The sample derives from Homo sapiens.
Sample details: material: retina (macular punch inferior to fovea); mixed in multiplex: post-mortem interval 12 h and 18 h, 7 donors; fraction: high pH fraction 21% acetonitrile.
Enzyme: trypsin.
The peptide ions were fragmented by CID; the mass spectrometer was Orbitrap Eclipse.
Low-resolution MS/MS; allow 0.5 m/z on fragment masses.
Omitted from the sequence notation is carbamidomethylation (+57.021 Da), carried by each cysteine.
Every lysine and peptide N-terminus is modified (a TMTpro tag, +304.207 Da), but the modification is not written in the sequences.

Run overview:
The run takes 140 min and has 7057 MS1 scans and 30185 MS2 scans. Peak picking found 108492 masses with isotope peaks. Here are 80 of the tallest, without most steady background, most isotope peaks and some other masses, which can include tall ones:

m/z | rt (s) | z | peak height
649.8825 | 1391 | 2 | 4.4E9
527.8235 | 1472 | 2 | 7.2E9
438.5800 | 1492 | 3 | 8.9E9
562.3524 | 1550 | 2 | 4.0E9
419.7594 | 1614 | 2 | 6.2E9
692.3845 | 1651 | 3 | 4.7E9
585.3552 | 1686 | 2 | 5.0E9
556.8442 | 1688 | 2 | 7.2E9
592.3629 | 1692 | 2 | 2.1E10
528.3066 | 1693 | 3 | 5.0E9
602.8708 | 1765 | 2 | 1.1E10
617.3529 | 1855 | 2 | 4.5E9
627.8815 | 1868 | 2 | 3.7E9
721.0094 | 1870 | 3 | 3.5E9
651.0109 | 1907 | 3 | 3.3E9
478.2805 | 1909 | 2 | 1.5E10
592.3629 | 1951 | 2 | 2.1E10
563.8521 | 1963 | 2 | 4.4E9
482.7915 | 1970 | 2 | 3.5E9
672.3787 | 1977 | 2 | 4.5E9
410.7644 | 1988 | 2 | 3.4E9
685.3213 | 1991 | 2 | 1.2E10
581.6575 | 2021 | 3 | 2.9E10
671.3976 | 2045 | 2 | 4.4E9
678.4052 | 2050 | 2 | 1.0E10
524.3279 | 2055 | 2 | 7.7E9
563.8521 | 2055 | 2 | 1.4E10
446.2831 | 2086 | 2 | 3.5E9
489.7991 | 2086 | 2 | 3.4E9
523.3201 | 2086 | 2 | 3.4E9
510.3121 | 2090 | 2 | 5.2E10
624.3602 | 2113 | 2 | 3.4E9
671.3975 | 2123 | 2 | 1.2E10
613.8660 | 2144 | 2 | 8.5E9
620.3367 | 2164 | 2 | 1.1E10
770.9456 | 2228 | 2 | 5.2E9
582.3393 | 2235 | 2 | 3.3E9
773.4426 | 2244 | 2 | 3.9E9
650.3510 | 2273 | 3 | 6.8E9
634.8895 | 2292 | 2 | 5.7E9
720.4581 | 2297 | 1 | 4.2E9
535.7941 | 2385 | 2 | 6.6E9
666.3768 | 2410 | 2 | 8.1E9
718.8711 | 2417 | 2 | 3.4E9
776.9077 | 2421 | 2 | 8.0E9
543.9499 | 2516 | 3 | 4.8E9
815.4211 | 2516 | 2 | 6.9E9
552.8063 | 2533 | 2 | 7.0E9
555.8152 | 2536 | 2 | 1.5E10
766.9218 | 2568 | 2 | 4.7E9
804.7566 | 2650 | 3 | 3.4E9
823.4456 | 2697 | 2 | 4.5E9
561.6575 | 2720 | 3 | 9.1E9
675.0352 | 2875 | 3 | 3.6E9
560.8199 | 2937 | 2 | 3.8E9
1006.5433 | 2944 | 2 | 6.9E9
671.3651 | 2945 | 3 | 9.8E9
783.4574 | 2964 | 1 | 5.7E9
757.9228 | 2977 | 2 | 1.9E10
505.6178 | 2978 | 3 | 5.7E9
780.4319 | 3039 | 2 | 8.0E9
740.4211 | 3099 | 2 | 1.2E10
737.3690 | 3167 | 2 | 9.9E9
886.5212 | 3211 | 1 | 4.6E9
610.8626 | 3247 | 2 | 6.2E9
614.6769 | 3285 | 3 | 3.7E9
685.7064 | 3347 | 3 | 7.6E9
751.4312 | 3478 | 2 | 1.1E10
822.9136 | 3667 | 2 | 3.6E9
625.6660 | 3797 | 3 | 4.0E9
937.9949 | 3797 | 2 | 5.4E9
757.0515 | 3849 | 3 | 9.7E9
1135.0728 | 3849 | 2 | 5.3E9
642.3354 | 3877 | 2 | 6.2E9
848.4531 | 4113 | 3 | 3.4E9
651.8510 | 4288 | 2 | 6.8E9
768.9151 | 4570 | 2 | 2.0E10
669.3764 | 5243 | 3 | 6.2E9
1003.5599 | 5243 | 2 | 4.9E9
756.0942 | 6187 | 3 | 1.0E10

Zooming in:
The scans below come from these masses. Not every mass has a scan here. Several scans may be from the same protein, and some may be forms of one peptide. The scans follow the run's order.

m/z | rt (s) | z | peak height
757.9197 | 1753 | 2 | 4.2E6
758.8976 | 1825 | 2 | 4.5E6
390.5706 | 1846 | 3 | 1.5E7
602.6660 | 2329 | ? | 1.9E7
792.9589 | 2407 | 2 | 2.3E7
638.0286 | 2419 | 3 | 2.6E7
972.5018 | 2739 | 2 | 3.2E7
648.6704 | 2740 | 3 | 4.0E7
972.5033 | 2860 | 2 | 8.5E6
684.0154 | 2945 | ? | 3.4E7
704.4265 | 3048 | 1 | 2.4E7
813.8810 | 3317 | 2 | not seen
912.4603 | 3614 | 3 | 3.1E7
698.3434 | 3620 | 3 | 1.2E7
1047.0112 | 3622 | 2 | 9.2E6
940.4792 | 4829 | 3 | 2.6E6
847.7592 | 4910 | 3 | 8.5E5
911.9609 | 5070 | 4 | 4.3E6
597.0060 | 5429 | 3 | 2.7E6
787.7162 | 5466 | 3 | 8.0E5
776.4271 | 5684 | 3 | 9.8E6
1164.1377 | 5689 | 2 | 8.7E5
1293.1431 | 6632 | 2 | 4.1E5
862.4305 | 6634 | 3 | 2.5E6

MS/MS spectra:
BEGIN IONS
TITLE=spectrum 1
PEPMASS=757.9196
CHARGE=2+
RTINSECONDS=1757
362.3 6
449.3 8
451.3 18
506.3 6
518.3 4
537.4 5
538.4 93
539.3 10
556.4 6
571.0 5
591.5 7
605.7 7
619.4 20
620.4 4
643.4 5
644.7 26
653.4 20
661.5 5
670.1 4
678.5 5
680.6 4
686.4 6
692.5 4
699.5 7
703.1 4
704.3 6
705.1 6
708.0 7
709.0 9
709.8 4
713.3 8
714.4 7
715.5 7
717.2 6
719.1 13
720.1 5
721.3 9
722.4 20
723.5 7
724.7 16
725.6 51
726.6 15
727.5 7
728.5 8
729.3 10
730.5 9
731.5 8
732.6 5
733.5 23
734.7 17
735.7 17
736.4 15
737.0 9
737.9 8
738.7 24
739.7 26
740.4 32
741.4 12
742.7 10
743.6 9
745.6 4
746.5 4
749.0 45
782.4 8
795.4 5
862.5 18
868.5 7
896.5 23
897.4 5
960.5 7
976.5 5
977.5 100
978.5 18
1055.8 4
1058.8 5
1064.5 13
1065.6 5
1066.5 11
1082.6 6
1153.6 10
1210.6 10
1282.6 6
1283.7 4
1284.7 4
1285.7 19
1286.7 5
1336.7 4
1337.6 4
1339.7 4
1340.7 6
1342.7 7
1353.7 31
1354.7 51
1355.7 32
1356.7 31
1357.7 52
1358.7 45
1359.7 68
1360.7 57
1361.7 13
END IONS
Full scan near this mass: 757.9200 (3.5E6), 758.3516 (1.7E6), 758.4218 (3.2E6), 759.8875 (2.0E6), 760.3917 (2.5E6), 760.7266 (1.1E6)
Possible peptides:
- GSGINEDSK (confidence 99%)
Annotated peaks: 977.5 b_7, 538.4 y_2, 749.0 prec-H2O^2+, 896.5 y_5, 733.5 b_5, 619.4 b_4, 653.4 y_3, 451.3 y_1, 862.5 b_6, 978.5 b_7 M+1, 1064.5 b_8, 1066.5 y_7, 1153.6 y_8, 539.3 y_2 M+1, 782.4 y_4, 449.3 b_2, 960.5 b_7-NH3, 362.3 b_1, 506.3 b_3, 1065.6 b_8 M+1, 897.4 y_5 M+1, 620.4 b_4 M+1

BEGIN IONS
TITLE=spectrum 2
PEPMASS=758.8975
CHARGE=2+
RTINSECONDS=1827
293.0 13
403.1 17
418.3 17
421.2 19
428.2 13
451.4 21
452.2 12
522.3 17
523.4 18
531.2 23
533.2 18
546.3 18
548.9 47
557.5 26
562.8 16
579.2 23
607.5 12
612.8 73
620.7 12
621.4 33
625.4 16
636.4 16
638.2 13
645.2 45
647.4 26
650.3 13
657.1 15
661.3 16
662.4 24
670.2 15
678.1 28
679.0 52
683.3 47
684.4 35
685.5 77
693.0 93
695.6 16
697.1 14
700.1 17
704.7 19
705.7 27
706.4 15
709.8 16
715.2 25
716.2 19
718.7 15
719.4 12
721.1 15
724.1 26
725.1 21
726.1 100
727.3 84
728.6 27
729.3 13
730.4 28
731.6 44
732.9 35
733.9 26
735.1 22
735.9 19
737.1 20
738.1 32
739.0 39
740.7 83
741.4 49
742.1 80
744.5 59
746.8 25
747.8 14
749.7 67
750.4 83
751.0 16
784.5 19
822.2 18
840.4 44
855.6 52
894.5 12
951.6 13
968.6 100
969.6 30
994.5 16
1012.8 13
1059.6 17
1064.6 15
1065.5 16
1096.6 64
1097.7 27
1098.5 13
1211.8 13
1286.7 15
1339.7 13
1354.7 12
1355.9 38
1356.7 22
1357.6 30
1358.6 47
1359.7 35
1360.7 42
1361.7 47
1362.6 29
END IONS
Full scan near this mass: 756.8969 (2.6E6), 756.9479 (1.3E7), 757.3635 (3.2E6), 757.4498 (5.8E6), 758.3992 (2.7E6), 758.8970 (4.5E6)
Possible peptides:
- LQHTAIQQCN (confidence 99%)
Annotated peaks: 968.6 b_6, 693.0 b_9^2+, 749.7 prec-H2O^2+, 1096.6 b_7, 855.6 b_5, 548.9 b_7^2+ or y_4, 683.3 b_3, 969.6 b_6 M+1, 1097.7 b_7 M+1, 662.4 y_5, 531.2 y_4-H2O, 784.5 b_4, 421.2 y_3, 546.3 b_2, 418.3 b_1, 403.1 y_3-H2O, 293.0 y_2, 951.6 b_6-NH3

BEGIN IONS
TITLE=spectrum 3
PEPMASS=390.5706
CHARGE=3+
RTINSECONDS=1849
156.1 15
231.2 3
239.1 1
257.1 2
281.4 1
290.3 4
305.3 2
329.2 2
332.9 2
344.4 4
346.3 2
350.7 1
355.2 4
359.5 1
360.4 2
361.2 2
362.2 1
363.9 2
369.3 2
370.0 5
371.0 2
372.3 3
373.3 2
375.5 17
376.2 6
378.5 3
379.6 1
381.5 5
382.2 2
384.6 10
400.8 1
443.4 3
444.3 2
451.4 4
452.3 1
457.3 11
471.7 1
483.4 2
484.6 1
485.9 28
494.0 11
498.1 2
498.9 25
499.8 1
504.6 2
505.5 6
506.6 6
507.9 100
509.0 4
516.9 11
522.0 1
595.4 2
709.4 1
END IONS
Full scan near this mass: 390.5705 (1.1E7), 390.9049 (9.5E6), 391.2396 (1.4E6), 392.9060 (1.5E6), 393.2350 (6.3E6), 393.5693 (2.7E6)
Possible peptides:
- RPELLTH (confidence 98%)
Annotated peaks: 507.9 b_6^2+, 498.9 b_6-H2O^2+, 156.1 y_1, 457.3 b_5^2+, 384.6 prec-H2O^3+, 344.4 b_3^2+, 355.2 y_6^2+, 231.2 b_1^2+

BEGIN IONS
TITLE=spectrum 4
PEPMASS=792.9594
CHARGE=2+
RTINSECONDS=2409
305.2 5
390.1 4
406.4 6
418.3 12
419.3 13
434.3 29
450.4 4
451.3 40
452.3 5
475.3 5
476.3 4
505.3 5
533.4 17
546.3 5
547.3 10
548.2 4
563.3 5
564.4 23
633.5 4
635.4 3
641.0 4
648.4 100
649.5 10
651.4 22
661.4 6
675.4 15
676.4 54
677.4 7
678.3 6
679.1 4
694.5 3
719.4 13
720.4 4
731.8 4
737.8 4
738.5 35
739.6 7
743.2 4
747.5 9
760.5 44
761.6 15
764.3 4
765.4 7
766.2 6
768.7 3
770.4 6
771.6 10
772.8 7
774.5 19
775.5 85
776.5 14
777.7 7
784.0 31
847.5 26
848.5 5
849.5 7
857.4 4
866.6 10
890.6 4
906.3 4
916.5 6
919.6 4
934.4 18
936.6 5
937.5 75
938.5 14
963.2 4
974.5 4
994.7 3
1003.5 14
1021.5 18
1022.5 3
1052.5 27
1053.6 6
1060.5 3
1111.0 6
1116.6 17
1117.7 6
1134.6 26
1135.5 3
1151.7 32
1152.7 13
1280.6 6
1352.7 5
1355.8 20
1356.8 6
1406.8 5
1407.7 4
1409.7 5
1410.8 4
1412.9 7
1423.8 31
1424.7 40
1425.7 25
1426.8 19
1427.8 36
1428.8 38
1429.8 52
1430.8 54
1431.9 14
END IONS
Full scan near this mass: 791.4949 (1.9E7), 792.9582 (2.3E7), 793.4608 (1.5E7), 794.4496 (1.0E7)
Possible peptides:
- EVDAQSSLK (confidence 99%)
Annotated peaks: 648.4 b_3, 937.5 y_6, 451.3 y_1, 738.5 y_4, 1151.7 y_8, 784.0 prec-H2O^2+, 434.3 b_1, 1052.5 y_7, 1134.6 b_8, 847.5 b_5, 564.4 y_2, 651.4 y_3, 934.4 b_6, 1021.5 b_7, 1116.6 b_8-H2O, 533.4 b_2, 938.5 y_6 M+1, 1003.5 b_7-H2O, 1152.7 y_8 M+1, 719.4 b_4, 649.5 b_3 M+1, 866.6 y_5, 547.3 y_2-NH3, 739.6 y_4 M+1, 849.5 y_5-NH3, 1053.6 y_7 M+1, 406.4 a_1, 916.5 b_6-H2O, 452.3 y_1 M+1, 505.3 a_2, 633.5 y_3-H2O, 919.6 y_6-H2O, 548.2 y_2-NH3 M+1, 1022.5 b_7 M+1, 1135.5 b_8 M+1

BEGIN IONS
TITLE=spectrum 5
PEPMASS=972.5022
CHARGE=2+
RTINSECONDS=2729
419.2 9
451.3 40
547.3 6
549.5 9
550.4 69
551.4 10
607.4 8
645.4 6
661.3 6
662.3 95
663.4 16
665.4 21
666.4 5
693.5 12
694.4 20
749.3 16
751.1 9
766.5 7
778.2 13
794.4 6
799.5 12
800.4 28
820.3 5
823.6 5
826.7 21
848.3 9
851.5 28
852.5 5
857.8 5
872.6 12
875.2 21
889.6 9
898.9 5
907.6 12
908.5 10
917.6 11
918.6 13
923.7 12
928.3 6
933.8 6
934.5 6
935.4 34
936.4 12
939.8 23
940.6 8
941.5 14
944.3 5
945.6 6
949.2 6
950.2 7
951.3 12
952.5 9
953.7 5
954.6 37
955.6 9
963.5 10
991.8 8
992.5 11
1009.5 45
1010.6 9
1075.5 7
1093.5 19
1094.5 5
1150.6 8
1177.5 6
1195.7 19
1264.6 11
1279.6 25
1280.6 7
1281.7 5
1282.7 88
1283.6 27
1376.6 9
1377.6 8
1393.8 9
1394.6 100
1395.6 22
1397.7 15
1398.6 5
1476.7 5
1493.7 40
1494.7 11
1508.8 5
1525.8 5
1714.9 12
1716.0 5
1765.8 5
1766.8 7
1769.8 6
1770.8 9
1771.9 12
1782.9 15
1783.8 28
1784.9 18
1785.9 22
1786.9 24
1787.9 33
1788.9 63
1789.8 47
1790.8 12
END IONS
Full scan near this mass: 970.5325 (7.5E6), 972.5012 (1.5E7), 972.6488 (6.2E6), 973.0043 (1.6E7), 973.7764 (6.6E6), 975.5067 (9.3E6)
Possible peptides:
- NQN[Deamidated]SWGTGEDVK (confidence 99%)
Annotated peaks: 1394.6 b_10, 662.3 b_3, 1282.7 y_9, 550.4 y_2, 1009.5 y_7, 1493.7 b_11, 451.3 y_1, 935.4 b_5, 851.5 y_5, 1283.6 y_9 M+1, 1279.6 b_9, 1395.6 b_10 M+1, 665.4 y_3, 1093.5 b_7, 1195.7 y_8, 749.3 b_4, 663.4 b_3 M+1, 1397.7 y_10, 936.4 b_5 M+1, 1264.6 y_9-H2O, 917.6 b_5-H2O, 1494.7 b_11 M+1, 992.5 b_6, 963.5 prec-H2O^2+, 551.4 y_2 M+1, 1376.6 b_10-H2O, 952.5 y_6, 419.2 b_1, 1010.6 y_7 M+1, 1150.6 b_8, 1075.5 b_7-H2O, 1280.6 b_9 M+1, 547.3 b_2, 645.4 b_3-NH3, 794.4 y_4, 934.5 y_6-H2O, 1094.5 b_7 M+1, 1525.8 y_11, 852.5 y_5 M+1, 1508.8 y_11-NH3, 1476.7 b_11-NH3, 1398.6 y_10 M+1, 666.4 y_3 M+1, 953.7 y_6 M+1

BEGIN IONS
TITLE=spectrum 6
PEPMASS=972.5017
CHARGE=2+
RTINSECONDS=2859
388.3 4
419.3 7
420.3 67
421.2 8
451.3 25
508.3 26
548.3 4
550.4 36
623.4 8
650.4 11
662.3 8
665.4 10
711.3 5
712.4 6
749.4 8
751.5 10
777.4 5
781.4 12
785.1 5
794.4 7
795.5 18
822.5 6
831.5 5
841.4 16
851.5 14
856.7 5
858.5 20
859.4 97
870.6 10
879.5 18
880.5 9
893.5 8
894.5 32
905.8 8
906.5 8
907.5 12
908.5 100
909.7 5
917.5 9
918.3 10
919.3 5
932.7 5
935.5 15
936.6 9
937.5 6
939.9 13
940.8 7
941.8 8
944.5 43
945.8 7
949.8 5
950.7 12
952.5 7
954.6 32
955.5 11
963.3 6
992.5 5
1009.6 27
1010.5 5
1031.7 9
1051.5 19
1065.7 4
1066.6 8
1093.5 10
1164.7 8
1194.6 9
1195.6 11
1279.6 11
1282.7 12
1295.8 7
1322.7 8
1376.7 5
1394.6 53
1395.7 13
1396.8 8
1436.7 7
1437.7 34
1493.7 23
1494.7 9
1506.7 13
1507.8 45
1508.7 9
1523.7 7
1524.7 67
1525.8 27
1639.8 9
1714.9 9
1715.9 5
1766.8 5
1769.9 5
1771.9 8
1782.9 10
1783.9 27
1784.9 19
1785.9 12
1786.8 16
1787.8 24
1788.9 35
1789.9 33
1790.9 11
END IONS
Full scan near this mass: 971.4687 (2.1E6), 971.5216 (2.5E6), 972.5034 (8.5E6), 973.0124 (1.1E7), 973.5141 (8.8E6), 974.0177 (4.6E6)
Same precursor as scan 5, but 2 min later. A modification may sit on another residue here, which would move the fragments between the two sites. Shared peaks include that scan's y_2, y_3, y_4, y_5, y_6, y_7, y_8 and y_9.
Possible peptides:
- N[Deamidated]QNSWGTGEDVK (confidence 55%)
- NQ[Deamidated]NSWGTGEDVK (confidence 35%)
- NQN[Deamidated]SWGTGEDVK (confidence 10%)
Annotated peaks for the first candidate: 420.3 b_1, 1524.7 y_11, 1394.6 b_10, 1507.8 y_11-NH3, 550.4 y_2, 1525.8 y_11 M+1, 1009.6 y_7, 451.3 y_1, 1493.7 b_11, 935.5 b_5, 851.5 y_5, 1506.7 y_11-H2O, 1395.7 b_10 M+1, 907.5 a_5, 1282.7 y_9, 1279.6 b_9, 1195.6 y_8, 665.4 y_3, 1093.5 b_7, 917.5 b_5-H2O, 1508.7 y_11-NH3 M+1, 1494.7 b_11 M+1, 936.6 b_5 M+1, 662.3 b_3, 749.4 b_4, 421.2 b_1 M+1, 952.5 y_6, 794.4 y_4, 1010.5 y_7 M+1, 1376.7 b_10-H2O, 777.4 y_4-NH3, 548.3 b_2

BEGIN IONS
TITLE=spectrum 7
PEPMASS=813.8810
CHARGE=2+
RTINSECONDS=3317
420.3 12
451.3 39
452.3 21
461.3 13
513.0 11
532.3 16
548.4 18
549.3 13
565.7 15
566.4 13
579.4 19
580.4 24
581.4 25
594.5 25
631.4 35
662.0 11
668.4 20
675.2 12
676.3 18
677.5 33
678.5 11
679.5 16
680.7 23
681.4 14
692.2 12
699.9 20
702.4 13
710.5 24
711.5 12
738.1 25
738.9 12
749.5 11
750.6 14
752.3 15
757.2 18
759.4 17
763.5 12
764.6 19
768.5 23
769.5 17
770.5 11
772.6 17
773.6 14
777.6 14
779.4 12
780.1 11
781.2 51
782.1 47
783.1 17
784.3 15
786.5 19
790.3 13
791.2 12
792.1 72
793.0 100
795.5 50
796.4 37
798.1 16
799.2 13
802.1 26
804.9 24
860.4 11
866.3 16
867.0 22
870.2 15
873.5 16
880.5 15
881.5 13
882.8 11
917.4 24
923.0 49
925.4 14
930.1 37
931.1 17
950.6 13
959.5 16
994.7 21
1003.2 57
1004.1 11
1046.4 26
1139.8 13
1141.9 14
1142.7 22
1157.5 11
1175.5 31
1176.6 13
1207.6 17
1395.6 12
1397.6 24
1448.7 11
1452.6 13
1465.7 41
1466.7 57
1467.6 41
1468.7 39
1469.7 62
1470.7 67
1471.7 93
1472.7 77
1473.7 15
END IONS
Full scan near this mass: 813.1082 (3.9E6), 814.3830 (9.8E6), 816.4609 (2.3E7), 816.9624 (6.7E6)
Possible peptides:
- FEENTYCFGR (confidence 90%)
Annotated peaks: 1175.5 y_9, 1046.4 y_8, 581.4 b_2, 917.4 y_7, 710.5 b_3, 804.9 prec-H2O^2+, 925.4 b_5, 702.4 y_5, 1452.6 b_9, 1176.6 y_9 M+1, 1395.6 b_8, 711.5 b_3 M+1, 692.2 b_3-H2O

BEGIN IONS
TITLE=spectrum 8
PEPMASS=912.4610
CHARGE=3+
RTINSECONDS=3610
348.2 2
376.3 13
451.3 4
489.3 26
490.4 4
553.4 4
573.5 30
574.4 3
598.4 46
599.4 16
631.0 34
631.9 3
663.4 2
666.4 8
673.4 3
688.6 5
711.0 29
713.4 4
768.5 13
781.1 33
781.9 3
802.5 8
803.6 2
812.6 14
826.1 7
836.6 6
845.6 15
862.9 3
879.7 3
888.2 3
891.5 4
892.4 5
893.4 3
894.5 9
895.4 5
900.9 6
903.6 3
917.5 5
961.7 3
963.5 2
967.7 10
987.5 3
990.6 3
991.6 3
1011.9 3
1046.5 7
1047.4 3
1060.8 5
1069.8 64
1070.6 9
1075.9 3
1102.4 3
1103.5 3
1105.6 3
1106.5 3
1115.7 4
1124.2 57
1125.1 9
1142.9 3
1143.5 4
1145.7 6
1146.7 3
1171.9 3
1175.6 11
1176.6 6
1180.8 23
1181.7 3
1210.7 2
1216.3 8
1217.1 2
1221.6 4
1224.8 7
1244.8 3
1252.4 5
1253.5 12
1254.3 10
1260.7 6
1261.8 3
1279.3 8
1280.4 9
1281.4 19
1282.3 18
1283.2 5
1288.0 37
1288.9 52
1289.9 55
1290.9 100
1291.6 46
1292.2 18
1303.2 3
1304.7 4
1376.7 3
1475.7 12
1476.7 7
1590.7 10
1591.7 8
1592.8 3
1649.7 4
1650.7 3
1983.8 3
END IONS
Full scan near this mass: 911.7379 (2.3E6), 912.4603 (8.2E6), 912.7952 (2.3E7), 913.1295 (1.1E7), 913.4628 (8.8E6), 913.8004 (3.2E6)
Possible peptides:
- ALPSEDEEGQDDKDFYLR (confidence 99%)
Annotated peaks: 1069.8 b_14^2+, 1124.2 y_16^2+, 598.4 y_4, 631.0 y_7^2+, 781.1 y_10^2+, 573.5 y_6^2+, 489.3 b_2, 1180.8 y_17^2+, 1281.4 b_17^2+, 599.4 y_4 M+1, 845.6 y_11^2+, 376.3 b_1, 1475.7 b_11, 1175.6 b_8, 967.7 y_13^2+, 1590.7 b_12, 1591.7 b_12 M+1, 802.5 b_5, 1476.7 b_11 M+1, 1046.5 b_7, 1224.8 b_16^2+, 1145.7 y_6, 1260.7 y_7, 1176.6 b_8 M+1, 917.5 b_6, 713.4 y_5, 451.3 y_3, 490.4 b_2 M+1, 1047.4 b_7 M+1, 1146.7 y_6 M+1, 1261.8 y_7 M+1, 673.4 b_4, 803.6 b_5 M+1, 348.2 a_1

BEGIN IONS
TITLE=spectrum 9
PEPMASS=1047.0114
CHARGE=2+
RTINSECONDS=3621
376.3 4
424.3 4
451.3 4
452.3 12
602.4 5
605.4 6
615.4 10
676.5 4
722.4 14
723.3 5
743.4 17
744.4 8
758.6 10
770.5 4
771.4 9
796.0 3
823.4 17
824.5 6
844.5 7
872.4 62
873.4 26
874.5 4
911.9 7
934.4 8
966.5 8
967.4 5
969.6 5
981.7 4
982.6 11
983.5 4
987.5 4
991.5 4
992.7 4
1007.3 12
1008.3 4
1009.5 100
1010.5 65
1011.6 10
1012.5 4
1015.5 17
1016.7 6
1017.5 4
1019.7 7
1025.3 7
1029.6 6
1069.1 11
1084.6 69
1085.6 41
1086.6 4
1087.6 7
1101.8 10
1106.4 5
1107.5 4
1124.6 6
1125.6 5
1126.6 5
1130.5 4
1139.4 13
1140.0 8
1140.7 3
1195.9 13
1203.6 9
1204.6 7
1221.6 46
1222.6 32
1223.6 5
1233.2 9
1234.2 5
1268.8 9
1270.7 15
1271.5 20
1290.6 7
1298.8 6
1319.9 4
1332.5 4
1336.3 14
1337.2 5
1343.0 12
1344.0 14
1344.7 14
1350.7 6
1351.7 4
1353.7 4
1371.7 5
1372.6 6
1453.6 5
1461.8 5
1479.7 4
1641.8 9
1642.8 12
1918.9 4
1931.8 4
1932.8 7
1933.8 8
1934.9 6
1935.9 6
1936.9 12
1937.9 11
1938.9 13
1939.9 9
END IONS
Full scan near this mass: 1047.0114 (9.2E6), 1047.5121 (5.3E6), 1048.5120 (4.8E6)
Possible peptides:
- FYQEPN[Deamidated]GETPSSLYR (confidence 99%)
Annotated peaks: 1009.5 y_9, 1084.6 b_6, 1010.5 y_9 M+1, 872.4 b_4, 1221.6 y_11, 1085.6 b_6 M+1, 1222.6 y_11 M+1, 873.4 b_4 M+1, 743.4 b_3, 823.4 y_7, 1270.7 b_8, 722.4 y_6, 452.3 b_1, 1642.8 b_12, 615.4 b_2, 1641.8 y_14, 1203.6 y_11-H2O, 934.4 y_8-H2O, 744.4 b_3 M+1, 844.5 a_4, 824.5 y_7 M+1, 1350.7 y_12, 1372.6 b_9 M+1, 1371.7 b_9, 723.3 y_6 M+1, 1461.8 y_13-NH3, 969.6 b_5, 1351.7 y_12 M+1, 451.3 y_3, 424.3 a_1, 991.5 y_9-H2O, 1353.7 b_9-H2O, 1918.9 b_14

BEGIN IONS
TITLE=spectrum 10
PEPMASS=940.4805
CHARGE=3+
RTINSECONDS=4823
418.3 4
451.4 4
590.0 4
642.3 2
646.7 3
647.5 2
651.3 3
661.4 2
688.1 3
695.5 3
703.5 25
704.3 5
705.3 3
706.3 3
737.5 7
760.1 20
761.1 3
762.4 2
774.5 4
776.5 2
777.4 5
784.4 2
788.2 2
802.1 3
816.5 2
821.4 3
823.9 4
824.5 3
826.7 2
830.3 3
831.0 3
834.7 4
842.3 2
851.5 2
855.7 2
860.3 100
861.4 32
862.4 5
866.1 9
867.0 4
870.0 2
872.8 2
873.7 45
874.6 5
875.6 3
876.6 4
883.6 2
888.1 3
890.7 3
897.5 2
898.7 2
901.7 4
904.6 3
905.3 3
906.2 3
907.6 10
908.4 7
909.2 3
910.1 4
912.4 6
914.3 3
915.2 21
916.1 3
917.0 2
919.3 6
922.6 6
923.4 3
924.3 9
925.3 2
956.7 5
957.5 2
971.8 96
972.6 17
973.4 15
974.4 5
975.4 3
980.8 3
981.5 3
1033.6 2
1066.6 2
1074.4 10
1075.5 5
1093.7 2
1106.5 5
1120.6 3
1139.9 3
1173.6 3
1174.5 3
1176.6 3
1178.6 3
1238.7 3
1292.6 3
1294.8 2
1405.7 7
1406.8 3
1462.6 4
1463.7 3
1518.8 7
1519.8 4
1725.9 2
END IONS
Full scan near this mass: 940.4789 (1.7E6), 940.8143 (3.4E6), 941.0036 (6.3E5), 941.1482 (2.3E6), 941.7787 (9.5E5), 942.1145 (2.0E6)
Possible peptides:
- TTASGVEDLNIIQVTIPDDDNER (confidence 90%)
Annotated peaks: 860.3 y_7, 971.8 b_16-H2O^2+, 873.7 b_14^2+, 861.4 y_7 M+1, 703.5 b_11^2+, 915.2 b_15-H2O^2+, 760.1 b_12^2+, 973.4 y_8, 1074.4 y_9, 924.3 b_15^2+, 1518.8 b_12, 1405.7 b_11, 974.4 y_8 M+1, 1075.5 y_9 M+1, 823.9 b_13^2+, 1519.8 b_12 M+1, 418.3 y_3, 1178.6 b_9, 1406.8 b_11 M+1, 1173.6 y_10, 651.3 y_11^2+, 1292.6 b_10, 842.3 y_7-H2O

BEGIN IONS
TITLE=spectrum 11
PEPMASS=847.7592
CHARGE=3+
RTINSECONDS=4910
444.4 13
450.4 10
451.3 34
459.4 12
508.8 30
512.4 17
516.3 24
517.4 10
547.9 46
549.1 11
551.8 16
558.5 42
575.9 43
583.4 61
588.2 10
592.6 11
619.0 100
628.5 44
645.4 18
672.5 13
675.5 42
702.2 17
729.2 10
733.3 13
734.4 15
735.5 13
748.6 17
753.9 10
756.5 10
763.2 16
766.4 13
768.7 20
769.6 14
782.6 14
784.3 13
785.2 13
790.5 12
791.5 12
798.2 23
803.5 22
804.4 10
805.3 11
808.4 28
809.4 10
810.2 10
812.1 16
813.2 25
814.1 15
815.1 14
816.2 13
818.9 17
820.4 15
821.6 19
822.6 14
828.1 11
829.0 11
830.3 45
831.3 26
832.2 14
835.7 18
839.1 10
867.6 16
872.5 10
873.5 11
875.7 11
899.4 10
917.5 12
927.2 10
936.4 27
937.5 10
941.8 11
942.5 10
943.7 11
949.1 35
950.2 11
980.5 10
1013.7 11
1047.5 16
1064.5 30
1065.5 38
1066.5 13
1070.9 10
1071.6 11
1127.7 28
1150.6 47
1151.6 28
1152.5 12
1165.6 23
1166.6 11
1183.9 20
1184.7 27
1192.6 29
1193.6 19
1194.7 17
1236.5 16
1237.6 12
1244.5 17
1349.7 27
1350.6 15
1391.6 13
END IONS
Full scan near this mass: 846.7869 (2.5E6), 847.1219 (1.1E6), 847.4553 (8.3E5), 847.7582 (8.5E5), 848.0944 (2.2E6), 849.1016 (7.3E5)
Possible peptides:
- DSCVQEAAALQQQYEDILR (confidence 90%)
Annotated peaks: 619.0 b_9^2+, 583.4 b_8^2+, 547.9 b_7^2+, 675.5 b_10^2+, 949.1 b_14^2+, 1064.5 y_8, 1192.6 y_9, 1127.7 b_17^2+, 808.4 y_6, 936.4 y_7, 1349.7 b_10, 516.3 y_4, 1165.6 b_8, 803.5 b_12^2+, 1193.6 y_9 M+1, 645.4 y_5, 867.6 b_13^2+, 1236.5 b_9, 1047.5 y_8-NH3, 1350.6 b_10 M+1, 766.4 b_4, 1237.6 b_9 M+1, 1166.6 b_8 M+1, 1013.7 b_15^2+, 937.5 y_7 M+1, 517.4 y_4 M+1, 809.4 y_6 M+1

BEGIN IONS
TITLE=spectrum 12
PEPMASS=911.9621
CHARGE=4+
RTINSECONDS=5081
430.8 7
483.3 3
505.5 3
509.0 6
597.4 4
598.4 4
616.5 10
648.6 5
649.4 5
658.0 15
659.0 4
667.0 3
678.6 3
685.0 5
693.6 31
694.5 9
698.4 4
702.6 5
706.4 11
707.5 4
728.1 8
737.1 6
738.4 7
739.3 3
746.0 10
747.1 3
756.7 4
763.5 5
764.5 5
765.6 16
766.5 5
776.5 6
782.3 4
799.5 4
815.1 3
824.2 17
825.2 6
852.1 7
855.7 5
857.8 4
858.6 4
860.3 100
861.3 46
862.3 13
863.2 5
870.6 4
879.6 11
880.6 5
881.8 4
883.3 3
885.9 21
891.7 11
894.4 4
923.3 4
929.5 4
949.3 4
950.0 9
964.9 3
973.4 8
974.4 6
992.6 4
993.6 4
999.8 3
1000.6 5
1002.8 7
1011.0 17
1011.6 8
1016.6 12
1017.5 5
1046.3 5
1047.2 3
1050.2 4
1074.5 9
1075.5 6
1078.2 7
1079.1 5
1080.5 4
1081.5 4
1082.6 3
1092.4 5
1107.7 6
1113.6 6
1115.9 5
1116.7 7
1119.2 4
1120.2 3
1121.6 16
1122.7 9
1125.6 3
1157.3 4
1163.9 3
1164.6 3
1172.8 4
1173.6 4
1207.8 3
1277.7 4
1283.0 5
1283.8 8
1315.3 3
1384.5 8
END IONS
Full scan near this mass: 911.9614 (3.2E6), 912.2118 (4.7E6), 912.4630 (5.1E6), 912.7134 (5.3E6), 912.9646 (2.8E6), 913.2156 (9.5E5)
Relative to scan 10, this peptide measures about 825.40 Da heavier. Recurring here: that scan's y_7, y_8, y_9 and y_10.
Possible peptides:
- INSSPNVNTTASGVEDLNIIQVTIPDDDNER (confidence 99%)
Annotated peaks: 860.3 y_7, 861.3 y_7 M+1, 824.2 b_14^2+, 1121.6 y_20^2+, 1016.6 b_7, 706.4 b_4, 879.6 b_15-H2O^2+, 746.0 b_12^2+, 616.5 b_9^2+, 1074.5 y_9, 973.4 y_8, 1075.5 y_9 M+1, 974.4 y_8 M+1, 1017.5 b_7 M+1, 707.5 b_4 M+1, 1173.6 y_10

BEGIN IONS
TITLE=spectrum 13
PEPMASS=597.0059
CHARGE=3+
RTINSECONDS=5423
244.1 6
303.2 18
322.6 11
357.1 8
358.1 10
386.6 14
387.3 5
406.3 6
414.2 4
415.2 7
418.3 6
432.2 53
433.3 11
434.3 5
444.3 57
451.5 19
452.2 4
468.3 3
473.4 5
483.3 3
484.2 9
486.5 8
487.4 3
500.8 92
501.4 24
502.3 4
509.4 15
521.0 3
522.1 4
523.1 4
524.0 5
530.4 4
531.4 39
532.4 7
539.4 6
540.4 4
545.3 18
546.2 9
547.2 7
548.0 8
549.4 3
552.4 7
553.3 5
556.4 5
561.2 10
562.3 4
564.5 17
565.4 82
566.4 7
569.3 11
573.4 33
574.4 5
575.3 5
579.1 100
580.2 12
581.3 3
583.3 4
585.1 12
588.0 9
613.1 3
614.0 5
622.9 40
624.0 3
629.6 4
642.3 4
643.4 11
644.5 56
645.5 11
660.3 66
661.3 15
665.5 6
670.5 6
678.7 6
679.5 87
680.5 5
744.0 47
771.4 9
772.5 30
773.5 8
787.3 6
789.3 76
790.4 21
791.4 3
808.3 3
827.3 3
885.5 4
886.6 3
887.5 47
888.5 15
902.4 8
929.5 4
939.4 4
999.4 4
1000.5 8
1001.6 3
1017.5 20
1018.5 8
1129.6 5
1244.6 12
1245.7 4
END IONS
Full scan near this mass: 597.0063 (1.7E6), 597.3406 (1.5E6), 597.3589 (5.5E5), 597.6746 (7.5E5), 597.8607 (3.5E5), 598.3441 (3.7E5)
Possible peptides:
- LLIQDLEDIEQR (confidence 99%)
Annotated peaks: 500.8 b_6^2+, 679.5 b_9^2+, 565.4 b_7^2+, 789.3 y_6, 660.3 y_5, 444.3 b_5^2+, 644.5 b_3, 432.2 y_3, 744.0 b_10^2+, 887.5 b_5, 622.9 b_8^2+, 531.4 b_2, 573.4 y_9^2+, 772.5 b_4, 790.4 y_6 M+1, 1017.5 y_8, 545.3 y_4, 303.2 y_2, 661.3 y_5 M+1, 888.5 b_5 M+1, 509.4 y_8^2+, 1244.6 b_8, 643.4 y_5-NH3, 645.5 b_3 M+1, 433.3 y_3 M+1, 771.4 y_6-H2O, 546.2 y_4 M+1, 1000.5 b_6 or y_8-NH3, 773.5 b_4 M+1, 902.4 y_7, 1018.5 y_8 M+1, 532.4 b_2 M+1, 415.2 y_3-NH3, 418.3 b_1, 1129.6 b_7, 642.3 y_5-H2O, 1245.7 b_8 M+1, 414.2 y_3-H2O

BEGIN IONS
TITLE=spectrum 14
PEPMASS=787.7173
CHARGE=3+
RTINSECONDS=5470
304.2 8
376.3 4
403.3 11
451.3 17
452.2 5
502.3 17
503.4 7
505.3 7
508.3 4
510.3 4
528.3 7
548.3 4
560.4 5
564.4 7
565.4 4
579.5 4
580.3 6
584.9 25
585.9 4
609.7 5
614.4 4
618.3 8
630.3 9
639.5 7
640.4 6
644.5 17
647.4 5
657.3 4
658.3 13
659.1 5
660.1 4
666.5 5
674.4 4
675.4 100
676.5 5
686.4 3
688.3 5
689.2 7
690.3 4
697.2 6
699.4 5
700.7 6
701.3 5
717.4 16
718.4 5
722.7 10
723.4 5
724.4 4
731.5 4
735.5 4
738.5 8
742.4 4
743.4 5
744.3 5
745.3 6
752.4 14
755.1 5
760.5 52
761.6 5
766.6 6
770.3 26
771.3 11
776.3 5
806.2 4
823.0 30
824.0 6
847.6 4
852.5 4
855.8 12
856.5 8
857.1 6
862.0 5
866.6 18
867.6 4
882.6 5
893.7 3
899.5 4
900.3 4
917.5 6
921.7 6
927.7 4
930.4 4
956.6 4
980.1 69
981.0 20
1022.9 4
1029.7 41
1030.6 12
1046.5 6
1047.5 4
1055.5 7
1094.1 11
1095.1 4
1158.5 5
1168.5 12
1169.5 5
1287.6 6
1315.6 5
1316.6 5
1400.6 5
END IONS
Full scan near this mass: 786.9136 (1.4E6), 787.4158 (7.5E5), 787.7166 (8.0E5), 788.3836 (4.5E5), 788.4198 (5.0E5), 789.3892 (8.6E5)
Possible peptides:
- AEDCFQLFEEASQVVER (confidence 99%)
Annotated peaks: 980.1 b_14^2+, 1029.7 b_15^2+, 823.0 b_11^2+, 770.3 y_7-H2O, 584.9 b_7^2+, 866.6 b_12^2+, 502.3 y_4, 717.4 y_6, 752.4 a_4, 658.3 b_8^2+, 1168.5 b_7, 771.3 y_7-H2O M+1, 403.3 y_3, 1094.1 b_16^2+, 722.7 b_9^2+, 630.3 y_5, 304.2 y_2, 505.3 b_2, 503.4 y_4 M+1, 1055.5 b_6, 917.5 y_8, 1046.5 y_9, 718.4 y_6 M+1, 1315.6 b_8, 699.4 y_6-H2O, 1169.5 b_7 M+1, 1316.6 b_8 M+1, 1047.5 y_9 M+1, 376.3 b_1

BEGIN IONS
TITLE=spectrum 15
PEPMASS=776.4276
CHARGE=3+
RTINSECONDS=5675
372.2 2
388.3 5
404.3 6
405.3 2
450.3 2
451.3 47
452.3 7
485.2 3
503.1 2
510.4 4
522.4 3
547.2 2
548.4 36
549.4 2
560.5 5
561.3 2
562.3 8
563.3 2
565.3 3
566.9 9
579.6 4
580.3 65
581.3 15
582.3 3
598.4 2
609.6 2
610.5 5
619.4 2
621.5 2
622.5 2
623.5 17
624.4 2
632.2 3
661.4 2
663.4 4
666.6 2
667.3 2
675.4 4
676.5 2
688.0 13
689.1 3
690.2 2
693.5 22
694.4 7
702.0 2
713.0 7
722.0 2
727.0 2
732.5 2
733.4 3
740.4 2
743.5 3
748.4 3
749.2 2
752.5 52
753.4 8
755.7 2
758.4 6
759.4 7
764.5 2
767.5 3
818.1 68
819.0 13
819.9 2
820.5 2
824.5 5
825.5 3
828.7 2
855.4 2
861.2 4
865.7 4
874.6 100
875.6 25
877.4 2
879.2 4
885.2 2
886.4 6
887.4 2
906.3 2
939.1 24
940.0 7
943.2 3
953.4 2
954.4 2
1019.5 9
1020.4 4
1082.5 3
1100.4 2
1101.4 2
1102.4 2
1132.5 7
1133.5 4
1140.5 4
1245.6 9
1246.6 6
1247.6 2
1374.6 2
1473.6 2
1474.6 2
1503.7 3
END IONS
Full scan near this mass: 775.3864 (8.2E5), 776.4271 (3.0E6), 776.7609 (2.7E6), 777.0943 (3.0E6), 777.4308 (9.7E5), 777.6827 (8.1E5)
Possible peptides:
- VSQN[Deamidated]GDILIEEMIEK (confidence 98%)
Annotated peaks: 874.6 b_13^2+, 818.1 b_12^2+, 580.3 y_2, 752.5 b_11^2+, 451.3 y_1, 939.1 b_14^2+, 693.5 y_3, 623.5 b_9^2+, 581.3 y_2 M+1, 688.0 b_10^2+, 1245.6 b_9, 1019.5 b_7, 566.9 b_8^2+, 562.3 y_2-H2O, 1132.5 b_8, 452.3 y_1 M+1, 694.4 y_3 M+1, 404.3 b_1, 1246.6 b_9 M+1, 824.5 y_4, 1133.5 b_8 M+1, 1020.4 b_7 M+1, 510.4 b_7^2+, 675.4 y_3-H2O, 1082.5 y_6, 825.5 y_4 M+1, 1503.7 b_11, 619.4 b_3, 906.3 b_6, 563.3 y_2-H2O M+1, 405.3 b_1 M+1, 676.5 y_3-H2O M+1

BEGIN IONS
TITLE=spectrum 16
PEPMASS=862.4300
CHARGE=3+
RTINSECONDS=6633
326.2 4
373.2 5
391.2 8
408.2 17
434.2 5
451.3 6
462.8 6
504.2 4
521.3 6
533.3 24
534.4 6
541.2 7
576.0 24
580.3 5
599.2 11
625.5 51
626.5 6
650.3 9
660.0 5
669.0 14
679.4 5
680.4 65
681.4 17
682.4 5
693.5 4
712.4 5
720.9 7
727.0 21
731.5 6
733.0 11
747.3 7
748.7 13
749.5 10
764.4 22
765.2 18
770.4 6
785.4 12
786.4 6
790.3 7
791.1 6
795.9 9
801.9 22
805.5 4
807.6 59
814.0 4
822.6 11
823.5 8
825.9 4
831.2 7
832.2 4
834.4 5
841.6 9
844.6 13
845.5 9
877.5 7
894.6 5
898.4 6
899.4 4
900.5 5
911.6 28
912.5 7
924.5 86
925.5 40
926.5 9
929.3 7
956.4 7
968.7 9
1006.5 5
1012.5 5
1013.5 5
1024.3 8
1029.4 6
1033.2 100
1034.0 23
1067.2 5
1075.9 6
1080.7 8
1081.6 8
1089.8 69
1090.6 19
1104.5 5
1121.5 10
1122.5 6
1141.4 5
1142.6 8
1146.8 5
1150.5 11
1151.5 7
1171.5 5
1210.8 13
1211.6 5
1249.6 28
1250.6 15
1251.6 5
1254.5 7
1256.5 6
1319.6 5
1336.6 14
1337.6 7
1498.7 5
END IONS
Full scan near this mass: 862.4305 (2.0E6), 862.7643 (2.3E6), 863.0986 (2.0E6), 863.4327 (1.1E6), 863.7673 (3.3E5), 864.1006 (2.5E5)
Possible peptides:
- EVFPFPEVSQDELNEINQF (confidence 99%)
Annotated peaks: 1033.2 b_15^2+, 924.5 b_5, 1089.8 b_16^2+, 680.4 b_3, 625.5 b_8^2+ or y_10^2+, 925.5 b_5 M+1, 1249.6 y_10 or b_8, 911.6 b_13^2+, 533.3 b_2, 576.0 b_7^2+, 764.4 y_6, 681.4 b_3 M+1, 408.2 y_3, 669.0 b_9^2+, 1336.6 y_11, 1210.8 b_18^2+, 733.0 b_10^2+, 1150.5 b_7, 1121.5 y_9, 968.7 b_14^2+, 650.3 y_5, 1080.7 b_16-H2O^2+, 391.2 y_3-NH3, 747.3 y_6-NH3, 1151.5 b_7 M+1, 877.5 y_7, 1337.6 y_11 M+1, 534.4 b_2 M+1, 1122.5 y_9 M+1, 521.3 y_4, 1006.5 y_8, 1104.5 y_9-NH3, 434.2 b_1

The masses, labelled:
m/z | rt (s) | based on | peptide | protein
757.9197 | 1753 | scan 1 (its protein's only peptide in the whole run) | GSGINEDSK | FAM171B (rests on one peptide)
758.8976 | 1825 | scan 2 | LQHTAIQQCN | SYNE1
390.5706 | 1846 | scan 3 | RPELLTH | GTF2I
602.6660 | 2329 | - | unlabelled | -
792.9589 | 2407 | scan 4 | EVDAQSSLK | SYNE1
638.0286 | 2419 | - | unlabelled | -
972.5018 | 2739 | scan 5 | NQN[Deamidated]SWGTGEDVK | LMNB1
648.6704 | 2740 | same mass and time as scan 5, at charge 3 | NQN[Deamidated]SWGTGEDVK | LMNB1
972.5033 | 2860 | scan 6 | N[Deamidated]QNSWGTGEDVK (site uncertain) | LMNB1
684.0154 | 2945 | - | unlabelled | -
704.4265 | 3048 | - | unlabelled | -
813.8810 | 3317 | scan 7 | FEENTYCFGR | ACAD9
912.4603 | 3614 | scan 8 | ALPSEDEEGQDDKDFYLR | SYNE1
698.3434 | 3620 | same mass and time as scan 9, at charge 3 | FYQEPN[Deamidated]GETPSSLYR | THOC2
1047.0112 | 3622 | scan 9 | FYQEPN[Deamidated]GETPSSLYR | THOC2
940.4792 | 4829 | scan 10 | TTASGVEDLNIIQVTIPDDDNER | GTF2I
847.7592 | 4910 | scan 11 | DSCVQEAAALQQQYEDILR | SYNE1
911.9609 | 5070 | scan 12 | INSSPNVNTTASGVEDLNIIQVTIPDDDNER | GTF2I
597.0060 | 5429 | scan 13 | LLIQDLEDIEQR | SYNE1
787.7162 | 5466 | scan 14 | AEDCFQLFEEASQVVER | SYNE1
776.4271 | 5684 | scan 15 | VSQN[Deamidated]GDILIEEMIEK | SYNE1
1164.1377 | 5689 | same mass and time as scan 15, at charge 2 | VSQN[Deamidated]GDILIEEMIEK | SYNE1
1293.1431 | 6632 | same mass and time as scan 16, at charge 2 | EVFPFPEVSQDELNEINQF | ACAD9
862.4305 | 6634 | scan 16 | EVFPFPEVSQDELNEINQF | ACAD9

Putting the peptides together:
- Scans 2, 4, 8, 11, 13, 14 and 15: 7 peptides of Nesprin-1 (SYNE1, Q8NF91). These scans cover residues 744-755, 1623-1641, 1846-1862, 5722-5731, 6848-6856, 7803-7817 and 8302-8319 of its 8797 residues.
- Scans 3, 10 and 12: 3 peptides of General transcription factor II-I (GTF2I, P78347). These scans cover residues 540-546 and 828-858 of its 998 residues.
- Scans 7 and 16: 2 peptides of Complex I assembly factor ACAD9, mitochondrial (ACAD9, Q9H845). These scans cover residues 52-70 and 501-510 of its 621 residues.